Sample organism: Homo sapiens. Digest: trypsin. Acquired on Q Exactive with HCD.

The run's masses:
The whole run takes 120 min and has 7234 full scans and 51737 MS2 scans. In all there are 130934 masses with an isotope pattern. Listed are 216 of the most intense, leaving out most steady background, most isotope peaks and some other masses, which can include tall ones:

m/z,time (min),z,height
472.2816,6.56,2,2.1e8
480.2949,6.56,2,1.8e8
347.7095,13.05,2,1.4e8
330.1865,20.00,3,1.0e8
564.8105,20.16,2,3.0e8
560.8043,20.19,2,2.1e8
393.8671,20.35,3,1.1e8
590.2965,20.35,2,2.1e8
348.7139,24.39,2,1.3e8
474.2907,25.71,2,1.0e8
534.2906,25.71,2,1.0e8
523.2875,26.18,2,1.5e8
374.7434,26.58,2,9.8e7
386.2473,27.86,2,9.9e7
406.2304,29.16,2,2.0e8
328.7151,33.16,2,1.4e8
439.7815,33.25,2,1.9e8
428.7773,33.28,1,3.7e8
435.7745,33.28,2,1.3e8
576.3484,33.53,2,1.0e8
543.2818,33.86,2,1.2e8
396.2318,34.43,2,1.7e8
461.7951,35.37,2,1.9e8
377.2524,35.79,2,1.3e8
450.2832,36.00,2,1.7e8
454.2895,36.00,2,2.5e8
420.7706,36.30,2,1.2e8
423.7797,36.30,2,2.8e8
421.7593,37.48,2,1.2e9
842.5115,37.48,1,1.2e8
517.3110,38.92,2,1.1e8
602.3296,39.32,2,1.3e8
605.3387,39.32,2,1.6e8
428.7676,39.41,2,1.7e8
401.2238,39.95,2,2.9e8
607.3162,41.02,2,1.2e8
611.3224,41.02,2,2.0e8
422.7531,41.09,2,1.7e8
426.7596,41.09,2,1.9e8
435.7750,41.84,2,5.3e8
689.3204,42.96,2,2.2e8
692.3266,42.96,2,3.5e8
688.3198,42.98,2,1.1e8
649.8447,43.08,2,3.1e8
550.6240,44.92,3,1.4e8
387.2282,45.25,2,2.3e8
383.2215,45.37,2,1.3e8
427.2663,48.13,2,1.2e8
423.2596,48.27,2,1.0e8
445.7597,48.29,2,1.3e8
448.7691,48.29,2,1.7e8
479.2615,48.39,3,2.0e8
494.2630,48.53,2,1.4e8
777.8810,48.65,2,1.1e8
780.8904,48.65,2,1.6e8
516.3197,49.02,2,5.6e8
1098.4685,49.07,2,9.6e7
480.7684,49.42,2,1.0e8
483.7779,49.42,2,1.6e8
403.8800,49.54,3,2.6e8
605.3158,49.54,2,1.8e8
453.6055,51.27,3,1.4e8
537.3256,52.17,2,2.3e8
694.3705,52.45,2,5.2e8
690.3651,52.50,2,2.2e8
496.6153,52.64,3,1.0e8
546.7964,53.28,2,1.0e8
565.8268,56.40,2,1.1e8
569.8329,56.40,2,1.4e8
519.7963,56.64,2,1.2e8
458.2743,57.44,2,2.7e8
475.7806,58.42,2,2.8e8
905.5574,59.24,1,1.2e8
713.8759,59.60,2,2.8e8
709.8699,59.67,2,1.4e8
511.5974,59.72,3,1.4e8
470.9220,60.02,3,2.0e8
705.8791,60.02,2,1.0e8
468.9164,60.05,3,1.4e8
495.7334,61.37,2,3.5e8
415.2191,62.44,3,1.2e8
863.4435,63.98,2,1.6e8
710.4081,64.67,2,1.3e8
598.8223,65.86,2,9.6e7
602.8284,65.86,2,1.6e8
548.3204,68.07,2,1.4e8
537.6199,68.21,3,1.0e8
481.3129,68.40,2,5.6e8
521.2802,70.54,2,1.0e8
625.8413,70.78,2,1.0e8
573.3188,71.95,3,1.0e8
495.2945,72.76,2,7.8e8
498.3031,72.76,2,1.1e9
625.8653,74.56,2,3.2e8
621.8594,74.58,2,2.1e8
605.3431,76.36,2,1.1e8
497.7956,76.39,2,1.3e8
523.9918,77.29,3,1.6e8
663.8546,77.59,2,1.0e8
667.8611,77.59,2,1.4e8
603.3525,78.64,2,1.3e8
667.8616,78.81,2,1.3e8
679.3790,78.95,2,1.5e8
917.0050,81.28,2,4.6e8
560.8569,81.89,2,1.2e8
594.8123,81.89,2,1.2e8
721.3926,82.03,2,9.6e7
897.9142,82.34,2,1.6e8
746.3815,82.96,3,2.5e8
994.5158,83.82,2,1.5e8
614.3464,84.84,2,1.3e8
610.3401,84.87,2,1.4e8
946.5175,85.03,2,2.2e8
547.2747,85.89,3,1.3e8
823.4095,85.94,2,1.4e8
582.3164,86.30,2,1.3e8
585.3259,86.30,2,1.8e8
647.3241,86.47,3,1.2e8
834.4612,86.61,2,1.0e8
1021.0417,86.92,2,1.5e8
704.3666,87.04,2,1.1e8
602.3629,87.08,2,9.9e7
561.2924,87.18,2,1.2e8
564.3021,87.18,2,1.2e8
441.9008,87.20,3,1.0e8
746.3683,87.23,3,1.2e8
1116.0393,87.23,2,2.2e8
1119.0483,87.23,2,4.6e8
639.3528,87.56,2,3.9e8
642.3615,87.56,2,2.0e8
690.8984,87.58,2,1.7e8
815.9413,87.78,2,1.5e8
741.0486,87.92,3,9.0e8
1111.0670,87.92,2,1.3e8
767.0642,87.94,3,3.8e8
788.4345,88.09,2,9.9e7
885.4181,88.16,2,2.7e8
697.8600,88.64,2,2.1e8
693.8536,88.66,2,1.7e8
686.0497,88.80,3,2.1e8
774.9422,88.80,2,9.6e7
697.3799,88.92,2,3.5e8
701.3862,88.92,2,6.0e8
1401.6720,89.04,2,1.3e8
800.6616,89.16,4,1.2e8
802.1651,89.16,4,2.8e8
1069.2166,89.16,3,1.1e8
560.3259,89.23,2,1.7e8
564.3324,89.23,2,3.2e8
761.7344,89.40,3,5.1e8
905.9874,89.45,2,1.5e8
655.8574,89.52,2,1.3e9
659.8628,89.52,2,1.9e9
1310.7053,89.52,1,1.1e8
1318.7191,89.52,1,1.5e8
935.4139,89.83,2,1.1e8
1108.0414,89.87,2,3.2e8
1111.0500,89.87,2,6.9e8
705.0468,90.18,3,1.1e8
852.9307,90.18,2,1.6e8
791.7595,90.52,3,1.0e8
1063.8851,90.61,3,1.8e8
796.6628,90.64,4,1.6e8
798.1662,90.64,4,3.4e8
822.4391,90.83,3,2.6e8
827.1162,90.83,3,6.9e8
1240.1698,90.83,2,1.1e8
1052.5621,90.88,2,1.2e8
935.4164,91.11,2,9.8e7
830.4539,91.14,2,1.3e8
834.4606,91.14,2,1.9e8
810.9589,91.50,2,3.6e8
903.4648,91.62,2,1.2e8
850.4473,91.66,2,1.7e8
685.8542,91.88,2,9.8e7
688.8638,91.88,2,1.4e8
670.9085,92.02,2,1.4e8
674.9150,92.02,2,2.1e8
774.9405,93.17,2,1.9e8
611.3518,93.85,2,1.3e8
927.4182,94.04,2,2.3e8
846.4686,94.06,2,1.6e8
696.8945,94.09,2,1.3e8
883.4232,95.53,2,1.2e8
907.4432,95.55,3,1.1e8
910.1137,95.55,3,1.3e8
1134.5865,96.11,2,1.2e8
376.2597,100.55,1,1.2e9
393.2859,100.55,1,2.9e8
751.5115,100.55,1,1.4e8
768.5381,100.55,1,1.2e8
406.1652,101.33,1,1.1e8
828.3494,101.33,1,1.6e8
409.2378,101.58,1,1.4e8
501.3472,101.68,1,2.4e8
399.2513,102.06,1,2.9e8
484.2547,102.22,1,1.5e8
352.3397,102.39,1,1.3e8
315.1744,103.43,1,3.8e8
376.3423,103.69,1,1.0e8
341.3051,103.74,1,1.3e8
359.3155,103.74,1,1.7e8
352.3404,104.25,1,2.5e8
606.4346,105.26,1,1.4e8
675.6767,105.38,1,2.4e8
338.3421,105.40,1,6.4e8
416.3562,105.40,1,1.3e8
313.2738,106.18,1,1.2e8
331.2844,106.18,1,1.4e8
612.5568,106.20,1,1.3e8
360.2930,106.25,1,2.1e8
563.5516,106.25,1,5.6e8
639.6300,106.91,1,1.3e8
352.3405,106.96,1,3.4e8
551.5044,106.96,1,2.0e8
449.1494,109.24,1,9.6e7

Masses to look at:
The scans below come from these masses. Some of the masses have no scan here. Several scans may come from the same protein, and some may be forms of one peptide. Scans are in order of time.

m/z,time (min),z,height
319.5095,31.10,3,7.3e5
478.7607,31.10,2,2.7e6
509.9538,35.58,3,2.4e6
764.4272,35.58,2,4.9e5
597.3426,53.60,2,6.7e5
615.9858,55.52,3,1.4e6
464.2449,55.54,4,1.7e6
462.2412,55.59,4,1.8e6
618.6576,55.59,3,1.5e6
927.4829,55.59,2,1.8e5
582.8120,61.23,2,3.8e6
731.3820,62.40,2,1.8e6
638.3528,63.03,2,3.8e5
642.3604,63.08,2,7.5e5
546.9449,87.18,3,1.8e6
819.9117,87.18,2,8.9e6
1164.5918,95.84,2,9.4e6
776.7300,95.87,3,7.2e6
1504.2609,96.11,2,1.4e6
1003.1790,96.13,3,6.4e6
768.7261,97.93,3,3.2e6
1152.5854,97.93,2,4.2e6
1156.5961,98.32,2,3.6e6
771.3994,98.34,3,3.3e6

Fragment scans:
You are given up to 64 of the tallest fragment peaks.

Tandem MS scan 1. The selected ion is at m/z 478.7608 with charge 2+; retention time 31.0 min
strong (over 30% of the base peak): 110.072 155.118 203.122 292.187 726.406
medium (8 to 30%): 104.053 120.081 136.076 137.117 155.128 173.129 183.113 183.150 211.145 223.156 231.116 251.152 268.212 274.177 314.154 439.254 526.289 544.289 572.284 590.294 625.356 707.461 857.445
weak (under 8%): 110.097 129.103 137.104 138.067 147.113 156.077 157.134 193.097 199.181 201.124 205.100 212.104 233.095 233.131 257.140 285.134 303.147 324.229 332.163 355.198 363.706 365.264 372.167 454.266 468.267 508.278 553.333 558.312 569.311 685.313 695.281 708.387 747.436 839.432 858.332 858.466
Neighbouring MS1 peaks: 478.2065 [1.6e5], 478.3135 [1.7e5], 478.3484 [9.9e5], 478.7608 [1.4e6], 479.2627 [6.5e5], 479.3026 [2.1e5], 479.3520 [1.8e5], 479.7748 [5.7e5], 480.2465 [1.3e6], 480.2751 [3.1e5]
Possible peptides: {"VMTVSFHK[Label:13C(6)15N(2)]": 0.99}
From: Histone deacetylase 1 (HDAC1, Q13547) (or a close relative)
Peak annotations: 203.122 = a2; 726.406 = y6; 110.072 = Imm-H; 292.187 = y2; 526.289 = y4; 857.445 = y7; 120.081 = Imm-F; 231.116 = b2; 104.053 = Imm-M; 137.117 = y1-H2O; 625.356 = y5; 274.177 = y2-H2O; 173.129 = internal TV-CO; 439.254 = y3; 155.128 = y1; 314.154 = b3-H2O; 183.113 = internal TV-H2O; 708.387 = y6-H2O; 355.198 = y6-NH3++; 332.163 = b3; 205.100 = internal MT-CO; 839.432 = y7-H2O; 201.124 = internal TV; 285.134 = internal FH; 508.278 = y4-H2O; 363.706 = y6++; 233.095 = internal MT; 372.167 = internal SFH; 257.140 = internal FH-CO

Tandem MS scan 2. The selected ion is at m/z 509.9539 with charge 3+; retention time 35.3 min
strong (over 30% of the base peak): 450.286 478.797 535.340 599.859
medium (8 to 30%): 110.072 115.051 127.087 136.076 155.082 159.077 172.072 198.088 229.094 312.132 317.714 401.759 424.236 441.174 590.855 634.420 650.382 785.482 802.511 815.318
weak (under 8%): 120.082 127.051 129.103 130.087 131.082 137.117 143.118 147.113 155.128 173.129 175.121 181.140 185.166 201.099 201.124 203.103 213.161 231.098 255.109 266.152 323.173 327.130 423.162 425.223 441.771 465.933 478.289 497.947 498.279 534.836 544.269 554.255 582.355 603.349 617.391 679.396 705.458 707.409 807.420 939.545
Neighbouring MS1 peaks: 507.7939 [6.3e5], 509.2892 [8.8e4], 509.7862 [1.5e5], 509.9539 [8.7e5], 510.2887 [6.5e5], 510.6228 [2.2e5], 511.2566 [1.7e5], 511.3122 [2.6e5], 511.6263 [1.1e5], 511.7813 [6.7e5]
Possible peptides: {"GGGGTELGPPAPPR[Label:13C(6)]PR[Label:13C(6)]": 0.99}
From: 7SK snRNA methylphosphate capping enzyme (MEPCE, Q7L2J0)
Peak annotations: 478.797 = y9++; 535.340 = y10++; 450.286 = y8++; 599.859 = y11++; 802.511 = y7; 590.855 = y11-H2O++; 127.087 = internal GP-CO; 634.420 = y5; 650.382 = y12++; 317.714 = y5++; 401.759 = y7++; 312.132 = b5-H2O; 115.051 = b2; 229.094 = b4; 441.174 = b6-H2O; 155.082 = internal GP; 172.072 = b3; 785.482 = y7-NH3; 159.077 = internal GT; 707.409 = y14++; 131.082 = internal GT-CO; 266.152 = internal PPA; 323.173 = internal GPPA; 617.391 = y5-NH3; 203.103 = internal TE-CO; 201.099 = a4; 231.098 = internal TE; 181.140 = y1; 441.771 = y8-NH3++; 554.255 = b7-H2O; 705.458 = y6

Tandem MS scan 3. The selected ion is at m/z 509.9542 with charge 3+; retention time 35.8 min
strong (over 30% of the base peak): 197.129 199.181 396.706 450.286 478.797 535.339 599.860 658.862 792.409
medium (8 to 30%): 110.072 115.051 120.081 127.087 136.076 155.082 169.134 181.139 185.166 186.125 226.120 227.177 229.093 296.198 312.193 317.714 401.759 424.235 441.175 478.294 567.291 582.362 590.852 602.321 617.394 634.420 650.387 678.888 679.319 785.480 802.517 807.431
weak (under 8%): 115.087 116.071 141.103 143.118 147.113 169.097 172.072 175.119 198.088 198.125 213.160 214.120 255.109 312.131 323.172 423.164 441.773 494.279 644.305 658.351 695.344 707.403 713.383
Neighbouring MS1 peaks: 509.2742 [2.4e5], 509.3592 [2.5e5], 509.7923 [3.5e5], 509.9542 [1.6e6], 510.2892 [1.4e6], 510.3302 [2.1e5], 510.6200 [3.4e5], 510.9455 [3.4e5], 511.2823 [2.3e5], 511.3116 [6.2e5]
Same precursor as scan 2 and at about the same time. The peaks in common include scan 2's y7, y7++, y8++, y9++, y10++, y11++, y12++ and y14++.
Possible peptides: {"GGGGTELGPPAPPR[Label:13C(6)]PR[Label:13C(6)]": 0.99}
From: 7SK snRNA methylphosphate capping enzyme (MEPCE, Q7L2J0)
Peak annotations: 478.797 = y9++; 535.339 = y10++; 450.286 = y8++; 599.860 = y11++; 127.087 = internal GP-CO; 317.714 = y5++; 650.387 = y12++; 634.420 = y5; 401.759 = y7++; 802.517 = y7; 441.175 = b6-H2O; 155.082 = internal GP; 229.093 = b4; 115.051 = b2; 678.888 = y13++; 181.139 = y1; 590.852 = y11-H2O++; 617.394 = y5-NH3; 785.480 = y7-NH3; 172.072 = b3; 323.172 = internal GPPA; 312.131 = b5-H2O; 169.097 = internal PA; 707.403 = y14++; 141.103 = internal PA-CO; 441.773 = y8-NH3++

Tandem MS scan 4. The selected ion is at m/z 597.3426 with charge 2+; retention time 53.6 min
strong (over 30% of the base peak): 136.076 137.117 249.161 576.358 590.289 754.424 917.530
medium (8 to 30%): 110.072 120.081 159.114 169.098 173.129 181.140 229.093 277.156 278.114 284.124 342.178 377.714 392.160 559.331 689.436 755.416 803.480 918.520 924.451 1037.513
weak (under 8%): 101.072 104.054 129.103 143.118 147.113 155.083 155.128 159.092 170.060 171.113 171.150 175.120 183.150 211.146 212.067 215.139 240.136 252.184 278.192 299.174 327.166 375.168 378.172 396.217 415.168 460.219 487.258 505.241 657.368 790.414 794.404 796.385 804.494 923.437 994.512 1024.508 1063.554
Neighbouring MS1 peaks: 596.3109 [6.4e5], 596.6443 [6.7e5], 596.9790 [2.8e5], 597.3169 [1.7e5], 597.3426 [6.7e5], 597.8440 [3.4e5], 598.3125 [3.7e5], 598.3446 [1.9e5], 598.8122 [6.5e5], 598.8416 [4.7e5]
Possible peptides: {"IYNNIPANLR[Label:13C(6)]": 0.99}
From: ATP-dependent clpX-like chaperone, mitochondrial (CLPX, O76031)
Peak annotations: 576.358 = y5; 136.076 = Imm-Y; 917.530 = y8; 249.161 = a2; 803.480 = y7; 277.156 = b2; 181.140 = y1; 689.436 = y6; 559.331 = y5-NH3; 342.178 = internal NNI; 392.160 = internal YNN; 505.241 = b4; 299.174 = internal ANL

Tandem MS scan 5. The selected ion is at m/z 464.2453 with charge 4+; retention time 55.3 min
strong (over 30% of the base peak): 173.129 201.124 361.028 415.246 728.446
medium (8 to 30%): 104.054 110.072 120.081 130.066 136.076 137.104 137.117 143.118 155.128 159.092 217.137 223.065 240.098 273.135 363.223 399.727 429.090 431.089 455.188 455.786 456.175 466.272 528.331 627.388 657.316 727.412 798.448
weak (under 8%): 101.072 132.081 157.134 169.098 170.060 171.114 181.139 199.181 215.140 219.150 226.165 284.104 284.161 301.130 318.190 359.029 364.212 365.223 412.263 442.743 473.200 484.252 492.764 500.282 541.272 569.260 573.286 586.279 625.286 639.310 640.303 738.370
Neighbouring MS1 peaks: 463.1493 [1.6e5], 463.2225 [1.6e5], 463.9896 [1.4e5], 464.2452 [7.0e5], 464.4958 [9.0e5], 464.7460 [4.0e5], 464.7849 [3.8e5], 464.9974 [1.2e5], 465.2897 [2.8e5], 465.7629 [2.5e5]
Possible peptides: {"QQTDIAVNWAGGLHHAK[Label:13C(6)15N(2)]": 0.99}
From: Histone deacetylase 1 (HDAC1, Q13547)
Peak annotations: 159.092 = Imm-W; 110.072 = Imm-H; 155.128 = y1; 798.448 = y8; 727.412 = y7; 137.117 = y1-H2O; 456.175 = b4-NH3; 399.727 = y8++; 455.188 = b4-H2O; 363.223 = y3; 657.316 = b6; 240.098 = b2-NH3; 586.279 = b5; 473.200 = b4; 484.252 = y9-NH3++; 500.282 = y4; 640.303 = b6-NH3; 492.764 = y9++; 639.310 = b6-H2O; 101.072 = a1; 541.272 = y10-NH3++; 226.165 = y2; 569.260 = b5-NH3; 364.212 = y7++; 738.370 = b7-H2O

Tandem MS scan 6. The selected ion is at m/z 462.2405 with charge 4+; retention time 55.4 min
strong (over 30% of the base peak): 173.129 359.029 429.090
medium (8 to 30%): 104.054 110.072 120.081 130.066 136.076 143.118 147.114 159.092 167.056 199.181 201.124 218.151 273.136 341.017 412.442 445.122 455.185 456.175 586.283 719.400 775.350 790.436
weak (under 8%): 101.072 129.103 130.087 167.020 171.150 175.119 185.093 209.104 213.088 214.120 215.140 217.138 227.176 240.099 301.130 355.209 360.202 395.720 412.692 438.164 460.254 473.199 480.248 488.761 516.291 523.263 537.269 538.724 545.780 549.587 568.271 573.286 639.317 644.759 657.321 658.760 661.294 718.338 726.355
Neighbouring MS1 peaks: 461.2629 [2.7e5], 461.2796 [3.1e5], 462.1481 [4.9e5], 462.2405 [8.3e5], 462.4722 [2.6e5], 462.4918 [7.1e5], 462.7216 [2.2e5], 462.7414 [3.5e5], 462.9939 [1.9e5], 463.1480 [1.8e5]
Against scan 5, the neutral mass is about 8.02 Da lighter. Recurring here: that scan's b4, b5 and b6. Moved by the same mass, divided by the ion's charge: scan 5's y1 to 147.114, y2 to 218.151, y3 to 355.209, y7 to 719.400, y7++ to 360.202.
Possible peptides: {"QQTDIAVNWAGGLHHAK": 0.99}
From: Histone deacetylase 1 (HDAC1, Q13547)
Peak annotations: 110.072 = Imm-H; 159.092 = Imm-W; 719.400 = y7; 790.436 = y8; 201.124 = y2-NH3; 218.151 = y2; 147.114 = y1; 456.175 = b4-NH3; 586.283 = b5; 455.185 = b4-H2O; 129.103 = y1-H2O; 355.209 = y3; 639.317 = b6-H2O; 240.099 = b2-NH3; 537.269 = y10-NH3++; 657.321 = b6; 130.087 = y1-NH3; 480.248 = y9-NH3++; 395.720 = y8++; 545.780 = y10++; 473.199 = b4; 101.072 = a1; 360.202 = y7++; 568.271 = b5-H2O; 488.761 = y9++

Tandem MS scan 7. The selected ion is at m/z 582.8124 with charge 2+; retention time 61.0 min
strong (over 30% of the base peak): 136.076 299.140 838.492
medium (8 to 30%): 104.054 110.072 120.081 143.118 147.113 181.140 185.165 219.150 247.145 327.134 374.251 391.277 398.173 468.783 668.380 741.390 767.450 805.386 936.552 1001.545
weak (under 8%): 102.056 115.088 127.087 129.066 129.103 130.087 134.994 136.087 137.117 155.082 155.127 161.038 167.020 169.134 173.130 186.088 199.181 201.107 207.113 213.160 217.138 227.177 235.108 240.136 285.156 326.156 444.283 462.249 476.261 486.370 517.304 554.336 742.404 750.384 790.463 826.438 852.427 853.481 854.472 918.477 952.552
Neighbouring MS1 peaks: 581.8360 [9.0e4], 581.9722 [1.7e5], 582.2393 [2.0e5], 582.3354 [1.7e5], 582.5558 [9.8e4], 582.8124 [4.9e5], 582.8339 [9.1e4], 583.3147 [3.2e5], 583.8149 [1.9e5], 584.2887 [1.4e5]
Possible peptides: {"YYAVNYPLR[Label:13C(6)]": 0.99}
From: Histone deacetylase 1 (HDAC1, Q13547)
Peak annotations: 136.076 = Imm-Y; 838.492 = y7; 299.140 = a2; 668.380 = y5; 327.134 = b2; 767.450 = y6; 1001.545 = y8; 181.140 = y1; 391.277 = y3; 374.251 = y3-NH3; 398.173 = b3; 207.113 = internal YA-CO; 235.108 = internal YA; 554.336 = y4; 285.156 = internal AVN

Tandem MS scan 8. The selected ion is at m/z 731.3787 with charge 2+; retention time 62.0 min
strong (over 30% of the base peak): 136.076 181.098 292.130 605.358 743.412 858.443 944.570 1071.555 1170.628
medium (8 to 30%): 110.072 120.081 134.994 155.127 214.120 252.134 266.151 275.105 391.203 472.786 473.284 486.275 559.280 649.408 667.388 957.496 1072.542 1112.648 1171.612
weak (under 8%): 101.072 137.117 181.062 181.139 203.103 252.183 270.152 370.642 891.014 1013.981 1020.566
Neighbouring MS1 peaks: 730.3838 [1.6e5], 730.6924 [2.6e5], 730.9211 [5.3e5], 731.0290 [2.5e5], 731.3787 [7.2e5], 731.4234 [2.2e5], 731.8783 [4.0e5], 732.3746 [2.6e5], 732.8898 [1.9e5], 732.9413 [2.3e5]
Possible peptides: {"YQVNVDGTVAAYR[Label:13C(6)]": 0.99}
From: Protein O-glucosyltransferase 3 (POGLUT3, Q7Z4H8)
Peak annotations: 136.076 = Imm-Y; 292.130 = b2; 1170.628 = y11; 1071.555 = y10; 858.443 = y8; 743.412 = y7; 957.496 = y9; 275.105 = b2-NH3; 391.203 = b3; 486.275 = y4; 214.120 = internal VN; 181.139 = y1; 101.072 = Imm-Q

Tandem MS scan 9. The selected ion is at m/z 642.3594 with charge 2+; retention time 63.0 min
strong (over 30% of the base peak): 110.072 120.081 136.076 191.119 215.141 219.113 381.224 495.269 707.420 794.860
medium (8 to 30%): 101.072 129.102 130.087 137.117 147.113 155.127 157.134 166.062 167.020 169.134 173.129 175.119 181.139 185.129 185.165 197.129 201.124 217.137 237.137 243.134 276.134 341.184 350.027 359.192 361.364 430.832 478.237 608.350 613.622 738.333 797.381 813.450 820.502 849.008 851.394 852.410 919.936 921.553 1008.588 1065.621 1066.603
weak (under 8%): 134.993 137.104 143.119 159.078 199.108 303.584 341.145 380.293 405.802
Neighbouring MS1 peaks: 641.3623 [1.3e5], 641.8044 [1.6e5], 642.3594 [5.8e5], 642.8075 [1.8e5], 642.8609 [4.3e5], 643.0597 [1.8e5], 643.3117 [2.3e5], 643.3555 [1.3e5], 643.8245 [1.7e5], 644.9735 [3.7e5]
Possible peptides: {"AFGSTIVINPEK[Label:13C(6)15N(2)]": 0.99}
From: Cullin-4B (CUL4B, Q13620)
Peak annotations: 120.081 = Imm-F; 191.119 = a2; 381.224 = y3; 707.420 = y6; 215.141 = internal TI; 495.269 = y4; 219.113 = b2; 1065.621 = y10; 820.502 = y7; 155.127 = y1; 276.134 = b3; 608.350 = y5; 921.553 = y8; 137.117 = y1-H2O; 197.129 = internal TI-H2O; 1008.588 = y9; 478.237 = y4-NH3; 359.192 = internal GSTI; 341.145 = internal NPE

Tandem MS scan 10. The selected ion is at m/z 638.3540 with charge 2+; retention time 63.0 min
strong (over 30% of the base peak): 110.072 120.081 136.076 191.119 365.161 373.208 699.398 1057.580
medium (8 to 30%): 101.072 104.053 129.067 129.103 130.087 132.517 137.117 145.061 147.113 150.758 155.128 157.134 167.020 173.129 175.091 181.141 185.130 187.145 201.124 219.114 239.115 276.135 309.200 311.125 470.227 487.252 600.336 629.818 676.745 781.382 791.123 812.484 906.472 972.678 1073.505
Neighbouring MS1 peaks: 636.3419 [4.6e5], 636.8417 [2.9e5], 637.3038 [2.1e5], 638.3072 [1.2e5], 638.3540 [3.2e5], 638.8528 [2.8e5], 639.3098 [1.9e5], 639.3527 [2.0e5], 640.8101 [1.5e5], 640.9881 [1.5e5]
Relative to scan 9, this peptide measures about 8.01 Da lighter. Recurring here: that scan's b2 and b3. Shifted by that mass: that scan's y1 to 147.113, y3 to 373.208, y4 to 487.252, y5 to 600.336, y6 to 699.398.
Possible peptides: {"AFGSTIVINPEK": 0.99}
From: Cullin-4B (CUL4B, Q13620)
Peak annotations: 120.081 = Imm-F; 191.119 = a2; 1057.580 = y10; 699.398 = y6; 373.208 = y3; 219.114 = b2; 129.103 = y1-H2O; 487.252 = y4; 130.087 = y1-NH3; 470.227 = y4-NH3; 276.135 = b3; 600.336 = y5; 812.484 = y7; 147.113 = y1; 145.061 = internal GS

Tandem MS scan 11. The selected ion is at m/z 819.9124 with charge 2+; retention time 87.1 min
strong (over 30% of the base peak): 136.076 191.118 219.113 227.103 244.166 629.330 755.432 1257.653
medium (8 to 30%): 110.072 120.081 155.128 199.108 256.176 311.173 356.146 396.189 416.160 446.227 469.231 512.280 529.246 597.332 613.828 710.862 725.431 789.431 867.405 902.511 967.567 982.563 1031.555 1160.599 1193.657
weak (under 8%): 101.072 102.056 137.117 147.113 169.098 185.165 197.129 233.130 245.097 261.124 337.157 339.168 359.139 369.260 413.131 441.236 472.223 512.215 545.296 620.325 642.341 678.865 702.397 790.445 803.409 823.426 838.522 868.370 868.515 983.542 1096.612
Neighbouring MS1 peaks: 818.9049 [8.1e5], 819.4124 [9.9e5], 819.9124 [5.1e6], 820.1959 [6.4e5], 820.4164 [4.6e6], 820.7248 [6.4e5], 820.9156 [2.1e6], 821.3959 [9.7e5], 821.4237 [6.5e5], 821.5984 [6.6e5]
Possible peptides: {"AFYPEEISSM[Oxidation]VLTK[Label:13C(6)15N(2)]": 0.99}
From: Heat shock 70 kDa protein 1A (HSPA1A, P0DMV8) (or a close relative)
Peak annotations: 136.076 = Imm-Y; 629.330 = y11++; 219.113 = b2; 1257.653 = y11; 191.118 = a2; 227.103 = internal PE; 789.431 = y7; 356.146 = internal PEE; 1193.657 = y11-CH4SO; 120.081 = Imm-F; 1031.555 = y9; 199.108 = internal PE-CO; 902.511 = y8; 710.862 = y12++; 256.176 = y2; 1160.599 = y10; 469.231 = internal PEEI; 725.431 = y7-CH4SO; 597.332 = y11-CH4SO++; 155.128 = y1; 369.260 = y3; 261.124 = internal YP; 702.397 = y6; 620.325 = y11-H2O++; 137.117 = y1-H2O; 233.130 = internal YP-CO; 678.865 = y12-CH4SO++; 102.056 = Imm-E

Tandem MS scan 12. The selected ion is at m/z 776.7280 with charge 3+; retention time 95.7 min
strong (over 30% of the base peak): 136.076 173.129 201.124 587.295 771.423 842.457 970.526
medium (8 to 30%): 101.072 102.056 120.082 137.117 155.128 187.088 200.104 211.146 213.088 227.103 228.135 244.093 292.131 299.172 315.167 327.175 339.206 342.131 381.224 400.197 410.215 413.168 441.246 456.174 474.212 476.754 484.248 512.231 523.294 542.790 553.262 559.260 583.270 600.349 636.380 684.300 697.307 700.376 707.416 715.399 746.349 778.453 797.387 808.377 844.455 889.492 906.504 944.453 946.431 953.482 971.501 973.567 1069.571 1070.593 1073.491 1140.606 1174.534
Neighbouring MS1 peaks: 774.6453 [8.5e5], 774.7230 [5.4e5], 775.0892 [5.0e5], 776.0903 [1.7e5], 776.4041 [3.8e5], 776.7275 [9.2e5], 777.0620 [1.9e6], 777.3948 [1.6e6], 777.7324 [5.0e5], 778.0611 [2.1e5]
Possible peptides: {"SINPDEAVAYGAAVQAAILM[Oxidation]GDK[Label:13C(6)15N(2)]": 0.99}
From: Heat shock 70 kDa protein 1A (HSPA1A, P0DMV8) (or a close relative)
Peak annotations: 173.129 = a2; 136.076 = Imm-Y; 201.124 = b2; 842.457 = y8; 771.423 = y7; 587.295 = y5; 970.526 = y9; 315.167 = b3; 228.135 = internal IN; 474.212 = y4; 700.376 = y6; 707.416 = y7-CH4SO; 778.453 = y8-CH4SO; 413.168 = internal PDEA; 101.072 = Imm-Q; 1069.571 = y10; 953.482 = y9-NH3; 327.175 = y3; 200.104 = internal QA; 583.270 = internal PDEAVA; 476.754 = y9-H2O++; 213.088 = internal PD; 410.215 = y4-CH4SO; 299.172 = internal AVQ; 523.294 = y5-CH4SO; 1140.606 = y11; 636.380 = y6-CH4SO; 292.131 = internal AYG; 155.128 = y1; 808.377 = b8-H2O; 342.131 = internal PDE; 137.117 = y1-H2O; 456.174 = internal NPDE; 102.056 = Imm-E

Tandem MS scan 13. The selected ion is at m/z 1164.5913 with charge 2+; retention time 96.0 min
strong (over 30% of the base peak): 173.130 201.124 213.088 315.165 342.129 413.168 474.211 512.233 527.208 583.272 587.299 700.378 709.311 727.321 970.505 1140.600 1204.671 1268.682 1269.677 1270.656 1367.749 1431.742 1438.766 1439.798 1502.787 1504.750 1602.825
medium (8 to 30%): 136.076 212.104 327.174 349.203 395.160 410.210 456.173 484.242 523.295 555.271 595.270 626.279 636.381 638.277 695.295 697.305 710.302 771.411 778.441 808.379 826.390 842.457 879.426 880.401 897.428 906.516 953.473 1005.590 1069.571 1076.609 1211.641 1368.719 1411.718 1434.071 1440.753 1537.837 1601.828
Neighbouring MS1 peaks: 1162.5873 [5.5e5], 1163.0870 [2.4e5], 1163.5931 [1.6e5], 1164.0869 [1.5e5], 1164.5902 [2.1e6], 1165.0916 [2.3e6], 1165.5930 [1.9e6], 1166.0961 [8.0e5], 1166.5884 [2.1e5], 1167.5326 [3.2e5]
The same neutral mass as scan 12, in a different charge state and at about the same time. Recurring here: that scan's y4, y5, y6, y7, y8, y9, y10 and y11.
Possible peptides: {"SINPDEAVAYGAAVQAAILM[Oxidation]GDK[Label:13C(6)15N(2)]": 0.99}
From: Heat shock 70 kDa protein 1A (HSPA1A, P0DMV8) (or a close relative)
Peak annotations: 1269.677 = y13 13C; 413.168 = internal PDEA; 1268.682 = y13; 1502.787 = y15; 342.129 = internal PDE; 587.299 = y5; 1431.742 = y14; 1438.766 = y15-CH4SO; 173.130 = a2; 512.233 = internal PDEAV; 583.272 = internal PDEAVA; 1204.671 = y13-CH4SO; 970.505 = y9; 1602.825 = y16 13C; 201.124 = b2; 709.311 = b7-H2O; 474.211 = y4; 700.378 = y6; 727.321 = b7; 213.088 = internal PD; 315.165 = b3; 1140.600 = y11; 327.174 = y3; 523.295 = y5-CH4SO; 1069.571 = y10; 1601.828 = y16; 456.173 = internal NPDE; 808.379 = b8-H2O; 826.390 = b8; 710.302 = b7-NH3; 771.411 = y7; 842.457 = y8; 897.428 = b9; 1211.641 = y12; 1076.609 = y11-CH4SO; 1537.837 = y16-CH4SO; 136.076 = Imm-Y; 953.473 = y9-NH3; 879.426 = b9-H2O; 638.277 = b6-H2O; 906.516 = y9-CH4SO; 212.104 = internal NP; 410.210 = y4-CH4SO; 880.401 = b9-NH3; 636.381 = y6-CH4SO

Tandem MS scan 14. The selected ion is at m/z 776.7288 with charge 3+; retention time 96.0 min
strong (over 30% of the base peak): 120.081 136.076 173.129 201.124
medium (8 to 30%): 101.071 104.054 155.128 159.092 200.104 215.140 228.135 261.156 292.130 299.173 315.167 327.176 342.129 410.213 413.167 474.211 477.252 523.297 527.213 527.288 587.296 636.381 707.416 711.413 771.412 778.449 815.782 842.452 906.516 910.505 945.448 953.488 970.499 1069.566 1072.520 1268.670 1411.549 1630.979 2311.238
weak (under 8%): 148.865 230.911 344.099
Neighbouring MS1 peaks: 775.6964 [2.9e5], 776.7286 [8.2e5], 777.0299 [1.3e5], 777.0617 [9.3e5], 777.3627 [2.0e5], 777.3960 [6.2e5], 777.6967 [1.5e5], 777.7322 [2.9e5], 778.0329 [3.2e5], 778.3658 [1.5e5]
Same precursor as scan 12 and at about the same time. Shared peaks include that scan's b2, b3, y1, y3, y4, y5, y7 and y8.
Possible peptides: {"SINPDEAVAYGAAVQAAILM[Oxidation]GDK[Label:13C(6)15N(2)]": 0.99}
From: Heat shock 70 kDa protein 1A (HSPA1A, P0DMV8) (or a close relative)
Peak annotations: 173.129 = a2; 136.076 = Imm-Y; 201.124 = b2; 771.412 = y7; 842.452 = y8; 315.167 = b3; 228.135 = internal IN; 523.297 = y5-CH4SO; 474.211 = y4; 707.416 = y7-CH4SO; 342.129 = internal PDE; 101.071 = Imm-Q; 200.104 = internal QA; 413.167 = internal PDEA; 636.381 = y6-CH4SO; 587.296 = y5; 906.516 = y9-CH4SO; 155.128 = y1; 292.130 = internal AYG; 104.054 = Imm-M; 1268.670 = y13; 327.176 = y3; 299.173 = internal AVQ; 953.488 = y9-NH3; 477.252 = y9-NH3++; 410.213 = y4-CH4SO

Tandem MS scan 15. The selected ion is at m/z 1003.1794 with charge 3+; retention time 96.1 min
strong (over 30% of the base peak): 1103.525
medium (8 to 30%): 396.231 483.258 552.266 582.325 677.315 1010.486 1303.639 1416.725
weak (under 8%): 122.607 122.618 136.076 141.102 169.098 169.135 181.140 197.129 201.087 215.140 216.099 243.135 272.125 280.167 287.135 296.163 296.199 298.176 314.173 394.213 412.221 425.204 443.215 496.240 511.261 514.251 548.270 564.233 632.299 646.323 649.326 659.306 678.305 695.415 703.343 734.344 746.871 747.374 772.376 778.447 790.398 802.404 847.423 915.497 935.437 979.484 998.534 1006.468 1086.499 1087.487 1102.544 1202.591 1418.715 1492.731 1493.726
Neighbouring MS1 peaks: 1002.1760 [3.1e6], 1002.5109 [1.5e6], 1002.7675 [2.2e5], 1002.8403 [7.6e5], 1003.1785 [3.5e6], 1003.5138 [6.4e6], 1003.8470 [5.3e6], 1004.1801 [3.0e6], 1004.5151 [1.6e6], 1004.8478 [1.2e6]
Possible peptides: {"EIAEAYLGYPVTNAVITVPAYFNDSQR[Label:13C(6)]": 0.99}
From: Heat shock 70 kDa protein 1A (HSPA1A, P0DMV8)
Peak annotations: 1103.525 = y9; 1303.639 = y11; 552.266 = y9++; 483.258 = internal PVTNA; 396.231 = y3; 582.325 = internal PVTNAV; 1010.486 = b9; 677.315 = b6; 1416.725 = y12; 201.087 = internal AE; 1202.591 = y10; 272.125 = internal AEA; 790.398 = b7; 935.437 = y7; 772.376 = y6; 215.140 = a2; 514.251 = b5; 847.423 = b8; 496.240 = b5-H2O; 197.129 = internal PV; 243.135 = b2; 169.098 = internal PA; 412.221 = internal PVTN; 1086.499 = y9-NH3; 425.204 = b4-H2O; 443.215 = b4; 314.173 = b3; 659.306 = b6-H2O; 1006.468 = y8; 287.135 = internal TNA; 136.076 = Imm-Y; 296.163 = b3-H2O; 141.102 = internal PA-CO; 181.140 = y1; 511.261 = y4; 649.326 = a6; 280.167 = internal PVT-H2O; 216.099 = internal TN; 1493.726 = b14 13C; 1492.731 = b14; 298.176 = internal PVT; 169.135 = internal PV-CO

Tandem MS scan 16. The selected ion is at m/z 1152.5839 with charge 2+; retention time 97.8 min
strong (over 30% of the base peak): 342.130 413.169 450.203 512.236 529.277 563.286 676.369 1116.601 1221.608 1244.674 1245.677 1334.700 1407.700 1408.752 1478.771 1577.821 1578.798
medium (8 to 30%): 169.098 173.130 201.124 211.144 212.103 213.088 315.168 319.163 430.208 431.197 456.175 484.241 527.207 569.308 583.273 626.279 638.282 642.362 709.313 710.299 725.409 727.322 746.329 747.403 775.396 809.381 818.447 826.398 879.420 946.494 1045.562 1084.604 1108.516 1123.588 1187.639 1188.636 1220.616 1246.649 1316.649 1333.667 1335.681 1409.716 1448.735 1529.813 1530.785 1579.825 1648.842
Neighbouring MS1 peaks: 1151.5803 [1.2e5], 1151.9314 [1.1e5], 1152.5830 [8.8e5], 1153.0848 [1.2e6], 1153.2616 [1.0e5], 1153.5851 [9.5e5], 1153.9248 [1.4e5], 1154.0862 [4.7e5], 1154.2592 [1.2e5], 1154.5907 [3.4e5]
Against scan 12, the neutral mass is about 24.01 Da lighter. Recurring here: scan 12's b2 and b3. Shifted by that mass: scan 12's y4 to 450.203, y5 to 563.286, y6 to 676.369, y7 to 747.403, y8 to 818.447.
Possible peptides: {"SINPDEAVAYGAAVQAAILMGDK": 0.99}
From: Heat shock 70 kDa protein 1A (HSPA1A, P0DMV8) (or a close relative)
Peak annotations: 1478.771 = y15; 1245.677 = y13 13C; 1244.674 = y13; 413.169 = internal PDEA; 563.286 = y5; 342.130 = internal PDE; 1577.821 = y16; 450.203 = y4; 512.236 = internal PDEAV; 1116.601 = y11; 676.369 = y6; 315.168 = b3; 173.130 = a2; 319.163 = y3; 946.494 = y9; 709.313 = b7-H2O; 818.447 = y8; 201.124 = b2; 879.420 = b9-H2O; 583.273 = internal PDEAVA; 1188.636 = y12 13C; 1045.562 = y10; 727.322 = b7; 747.403 = y7; 1187.639 = y12; 456.175 = internal NPDE; 710.299 = b7-NH3; 826.398 = b8; 638.282 = b6-H2O; 213.088 = internal PD; 1648.842 = y17; 809.381 = b8-NH3; 212.103 = internal NP

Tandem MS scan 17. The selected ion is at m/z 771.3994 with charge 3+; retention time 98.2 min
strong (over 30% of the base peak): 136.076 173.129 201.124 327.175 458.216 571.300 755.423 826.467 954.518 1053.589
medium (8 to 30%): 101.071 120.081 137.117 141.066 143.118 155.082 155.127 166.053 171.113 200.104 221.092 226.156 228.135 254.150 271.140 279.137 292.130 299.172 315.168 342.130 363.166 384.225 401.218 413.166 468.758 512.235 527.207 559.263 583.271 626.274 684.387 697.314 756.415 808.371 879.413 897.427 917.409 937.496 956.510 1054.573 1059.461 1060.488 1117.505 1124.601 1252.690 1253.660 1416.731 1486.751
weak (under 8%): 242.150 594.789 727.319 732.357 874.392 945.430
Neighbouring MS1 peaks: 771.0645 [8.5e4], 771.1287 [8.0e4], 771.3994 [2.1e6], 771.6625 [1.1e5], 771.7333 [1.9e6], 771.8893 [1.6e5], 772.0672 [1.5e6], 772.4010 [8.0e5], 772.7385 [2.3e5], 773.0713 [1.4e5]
Compared with scan 16, the neutral mass is about 8.02 Da heavier. The peaks in common include that scan's b2, b3 and b7. Shifted by that mass: that scan's y4 to 458.216, y5 to 571.300, y6 to 684.387, y7 to 755.423, y8 to 826.467.
Possible peptides: {"SINPDEAVAYGAAVQAAILMGDK[Label:13C(6)15N(2)]": 0.99}
From: Heat shock 70 kDa protein 1A (HSPA1A, P0DMV8) (or a close relative)
Peak annotations: 173.129 = a2; 136.076 = Imm-Y; 201.124 = b2; 954.518 = y9; 826.467 = y8; 571.300 = y5; 755.423 = y7; 458.216 = y4; 1053.589 = y10; 327.175 = y3; 684.387 = y6; 937.496 = y9-NH3; 315.168 = b3; 413.166 = internal PDEA; 342.130 = internal PDE; 1252.690 = y13; 228.135 = internal IN; 200.104 = internal QA; 1124.601 = y11; 897.427 = b9; 468.758 = y9-H2O++; 1117.505 = b11; 292.130 = internal AYG; 512.235 = internal PDEAV; 879.413 = b9-H2O; 137.117 = y1-H2O; 583.271 = internal PDEAVA; 299.172 = internal AVQ; 101.071 = Imm-Q; 143.118 = internal AV-CO; 155.127 = y1; 808.371 = b8-H2O; 221.092 = internal YG; 384.225 = internal QAAI; 271.140 = internal QAA; 363.166 = internal AYGA; 1060.488 = b10; 171.113 = internal AV; 727.319 = b7; 242.150 = internal AVA

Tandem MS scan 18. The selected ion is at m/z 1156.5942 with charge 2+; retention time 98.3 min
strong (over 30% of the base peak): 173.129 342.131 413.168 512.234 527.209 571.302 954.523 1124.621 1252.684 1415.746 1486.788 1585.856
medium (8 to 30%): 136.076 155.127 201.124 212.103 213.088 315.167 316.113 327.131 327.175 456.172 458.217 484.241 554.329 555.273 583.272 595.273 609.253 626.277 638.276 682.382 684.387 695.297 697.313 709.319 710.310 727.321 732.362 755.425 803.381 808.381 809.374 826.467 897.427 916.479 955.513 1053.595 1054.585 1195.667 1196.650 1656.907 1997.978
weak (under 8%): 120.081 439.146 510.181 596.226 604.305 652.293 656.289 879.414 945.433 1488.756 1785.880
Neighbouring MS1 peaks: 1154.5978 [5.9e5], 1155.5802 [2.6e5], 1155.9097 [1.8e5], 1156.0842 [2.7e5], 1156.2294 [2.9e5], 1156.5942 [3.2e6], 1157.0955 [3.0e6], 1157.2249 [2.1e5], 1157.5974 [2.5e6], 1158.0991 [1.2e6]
Same neutral mass as scan 17, at another charge and at about the same time. Recurring here: scan 17's y5, y6, y7, y8, y9, y10, y11 and y13.
Possible peptides: {"SINPDEAVAYGAAVQAAILMGDK[Label:13C(6)15N(2)]": 0.99}
From: Heat shock 70 kDa protein 1A (HSPA1A, P0DMV8) (or a close relative)
Peak annotations: 1486.788 = y15; 1252.684 = y13; 1415.746 = y14; 413.168 = internal PDEA; 571.302 = y5; 342.131 = internal PDE; 1124.621 = y11; 173.129 = a2; 1585.856 = y16; 954.523 = y9; 512.234 = internal PDEAV; 201.124 = b2; 1053.595 = y10; 1195.667 = y12; 684.387 = y6; 755.425 = y7; 458.217 = y4; 327.175 = y3; 709.319 = b7-H2O; 583.272 = internal PDEAVA; 826.467 = y8; 1656.907 = y17; 456.172 = internal NPDE; 315.167 = b3; 727.321 = b7; 213.088 = internal PD; 710.310 = b7-NH3; 212.103 = internal NP; 808.381 = b8-H2O; 897.427 = b9; 327.131 = internal NPD; 809.374 = b8-NH3; 638.276 = b6-H2O; 136.076 = Imm-Y; 155.127 = y1; 316.113 = internal DEA; 879.414 = b9-H2O; 656.289 = b6

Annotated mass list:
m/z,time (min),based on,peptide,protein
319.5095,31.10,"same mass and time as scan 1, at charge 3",VMTVSFHK[Label:13C(6)15N(2)],HDAC1 (or a close relative)
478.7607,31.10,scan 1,VMTVSFHK[Label:13C(6)15N(2)],HDAC1 (or a close relative)
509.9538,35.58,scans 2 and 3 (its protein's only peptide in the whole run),GGGGTELGPPAPPR[Label:13C(6)]PR[Label:13C(6)],MEPCE (rests on one peptide)
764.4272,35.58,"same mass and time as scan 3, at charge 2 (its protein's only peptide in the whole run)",GGGGTELGPPAPPR[Label:13C(6)]PR[Label:13C(6)],MEPCE (rests on one peptide)
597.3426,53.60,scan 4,IYNNIPANLR[Label:13C(6)],CLPX
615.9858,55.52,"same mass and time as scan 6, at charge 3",QQTDIAVNWAGGLHHAK,HDAC1
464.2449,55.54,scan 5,QQTDIAVNWAGGLHHAK[Label:13C(6)15N(2)],HDAC1
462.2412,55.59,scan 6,QQTDIAVNWAGGLHHAK,HDAC1
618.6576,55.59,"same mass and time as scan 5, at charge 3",QQTDIAVNWAGGLHHAK[Label:13C(6)15N(2)],HDAC1
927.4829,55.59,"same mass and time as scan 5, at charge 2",QQTDIAVNWAGGLHHAK[Label:13C(6)15N(2)],HDAC1
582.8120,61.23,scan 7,YYAVNYPLR[Label:13C(6)],HDAC1
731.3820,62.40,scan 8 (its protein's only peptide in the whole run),YQVNVDGTVAAYR[Label:13C(6)],POGLUT3 (rests on one peptide)
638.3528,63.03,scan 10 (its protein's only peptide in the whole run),AFGSTIVINPEK,CUL4B (rests on one peptide)
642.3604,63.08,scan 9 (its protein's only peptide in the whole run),AFGSTIVINPEK[Label:13C(6)15N(2)],CUL4B (rests on one peptide)
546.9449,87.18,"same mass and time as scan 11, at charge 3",AFYPEEISSM[Oxidation]VLTK[Label:13C(6)15N(2)],HSPA1A (or a close relative)
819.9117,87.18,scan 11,AFYPEEISSM[Oxidation]VLTK[Label:13C(6)15N(2)],HSPA1A (or a close relative)
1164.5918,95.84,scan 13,SINPDEAVAYGAAVQAAILM[Oxidation]GDK[Label:13C(6)15N(2)],HSPA1A (or a close relative)
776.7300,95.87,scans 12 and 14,SINPDEAVAYGAAVQAAILM[Oxidation]GDK[Label:13C(6)15N(2)],HSPA1A (or a close relative)
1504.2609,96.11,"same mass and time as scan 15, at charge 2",EIAEAYLGYPVTNAVITVPAYFNDSQR[Label:13C(6)],HSPA1A
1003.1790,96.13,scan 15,EIAEAYLGYPVTNAVITVPAYFNDSQR[Label:13C(6)],HSPA1A
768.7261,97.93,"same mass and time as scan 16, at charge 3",SINPDEAVAYGAAVQAAILMGDK,HSPA1A (or a close relative)
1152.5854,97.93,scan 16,SINPDEAVAYGAAVQAAILMGDK,HSPA1A (or a close relative)
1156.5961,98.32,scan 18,SINPDEAVAYGAAVQAAILMGDK[Label:13C(6)15N(2)],HSPA1A (or a close relative)
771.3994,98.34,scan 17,SINPDEAVAYGAAVQAAILMGDK[Label:13C(6)15N(2)],HSPA1A (or a close relative)

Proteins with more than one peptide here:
- Scans 1, 5, 6 and 7: 3 peptides of Histone deacetylase 1 (HDAC1, Q13547). These scans cover residues 127-143, 193-200 and 221-229 of its 482 residues. 1 of the peptides could also come from a close relative.
- Scans 11, 12, 13, 14, 15, 16, 17 and 18: 3 peptides of Heat shock 70 kDa protein 1A (HSPA1A, P0DMV8). These scans cover residues 113-126, 129-155 and 362-384 of its 641 residues. 2 of the peptides could also come from a close relative.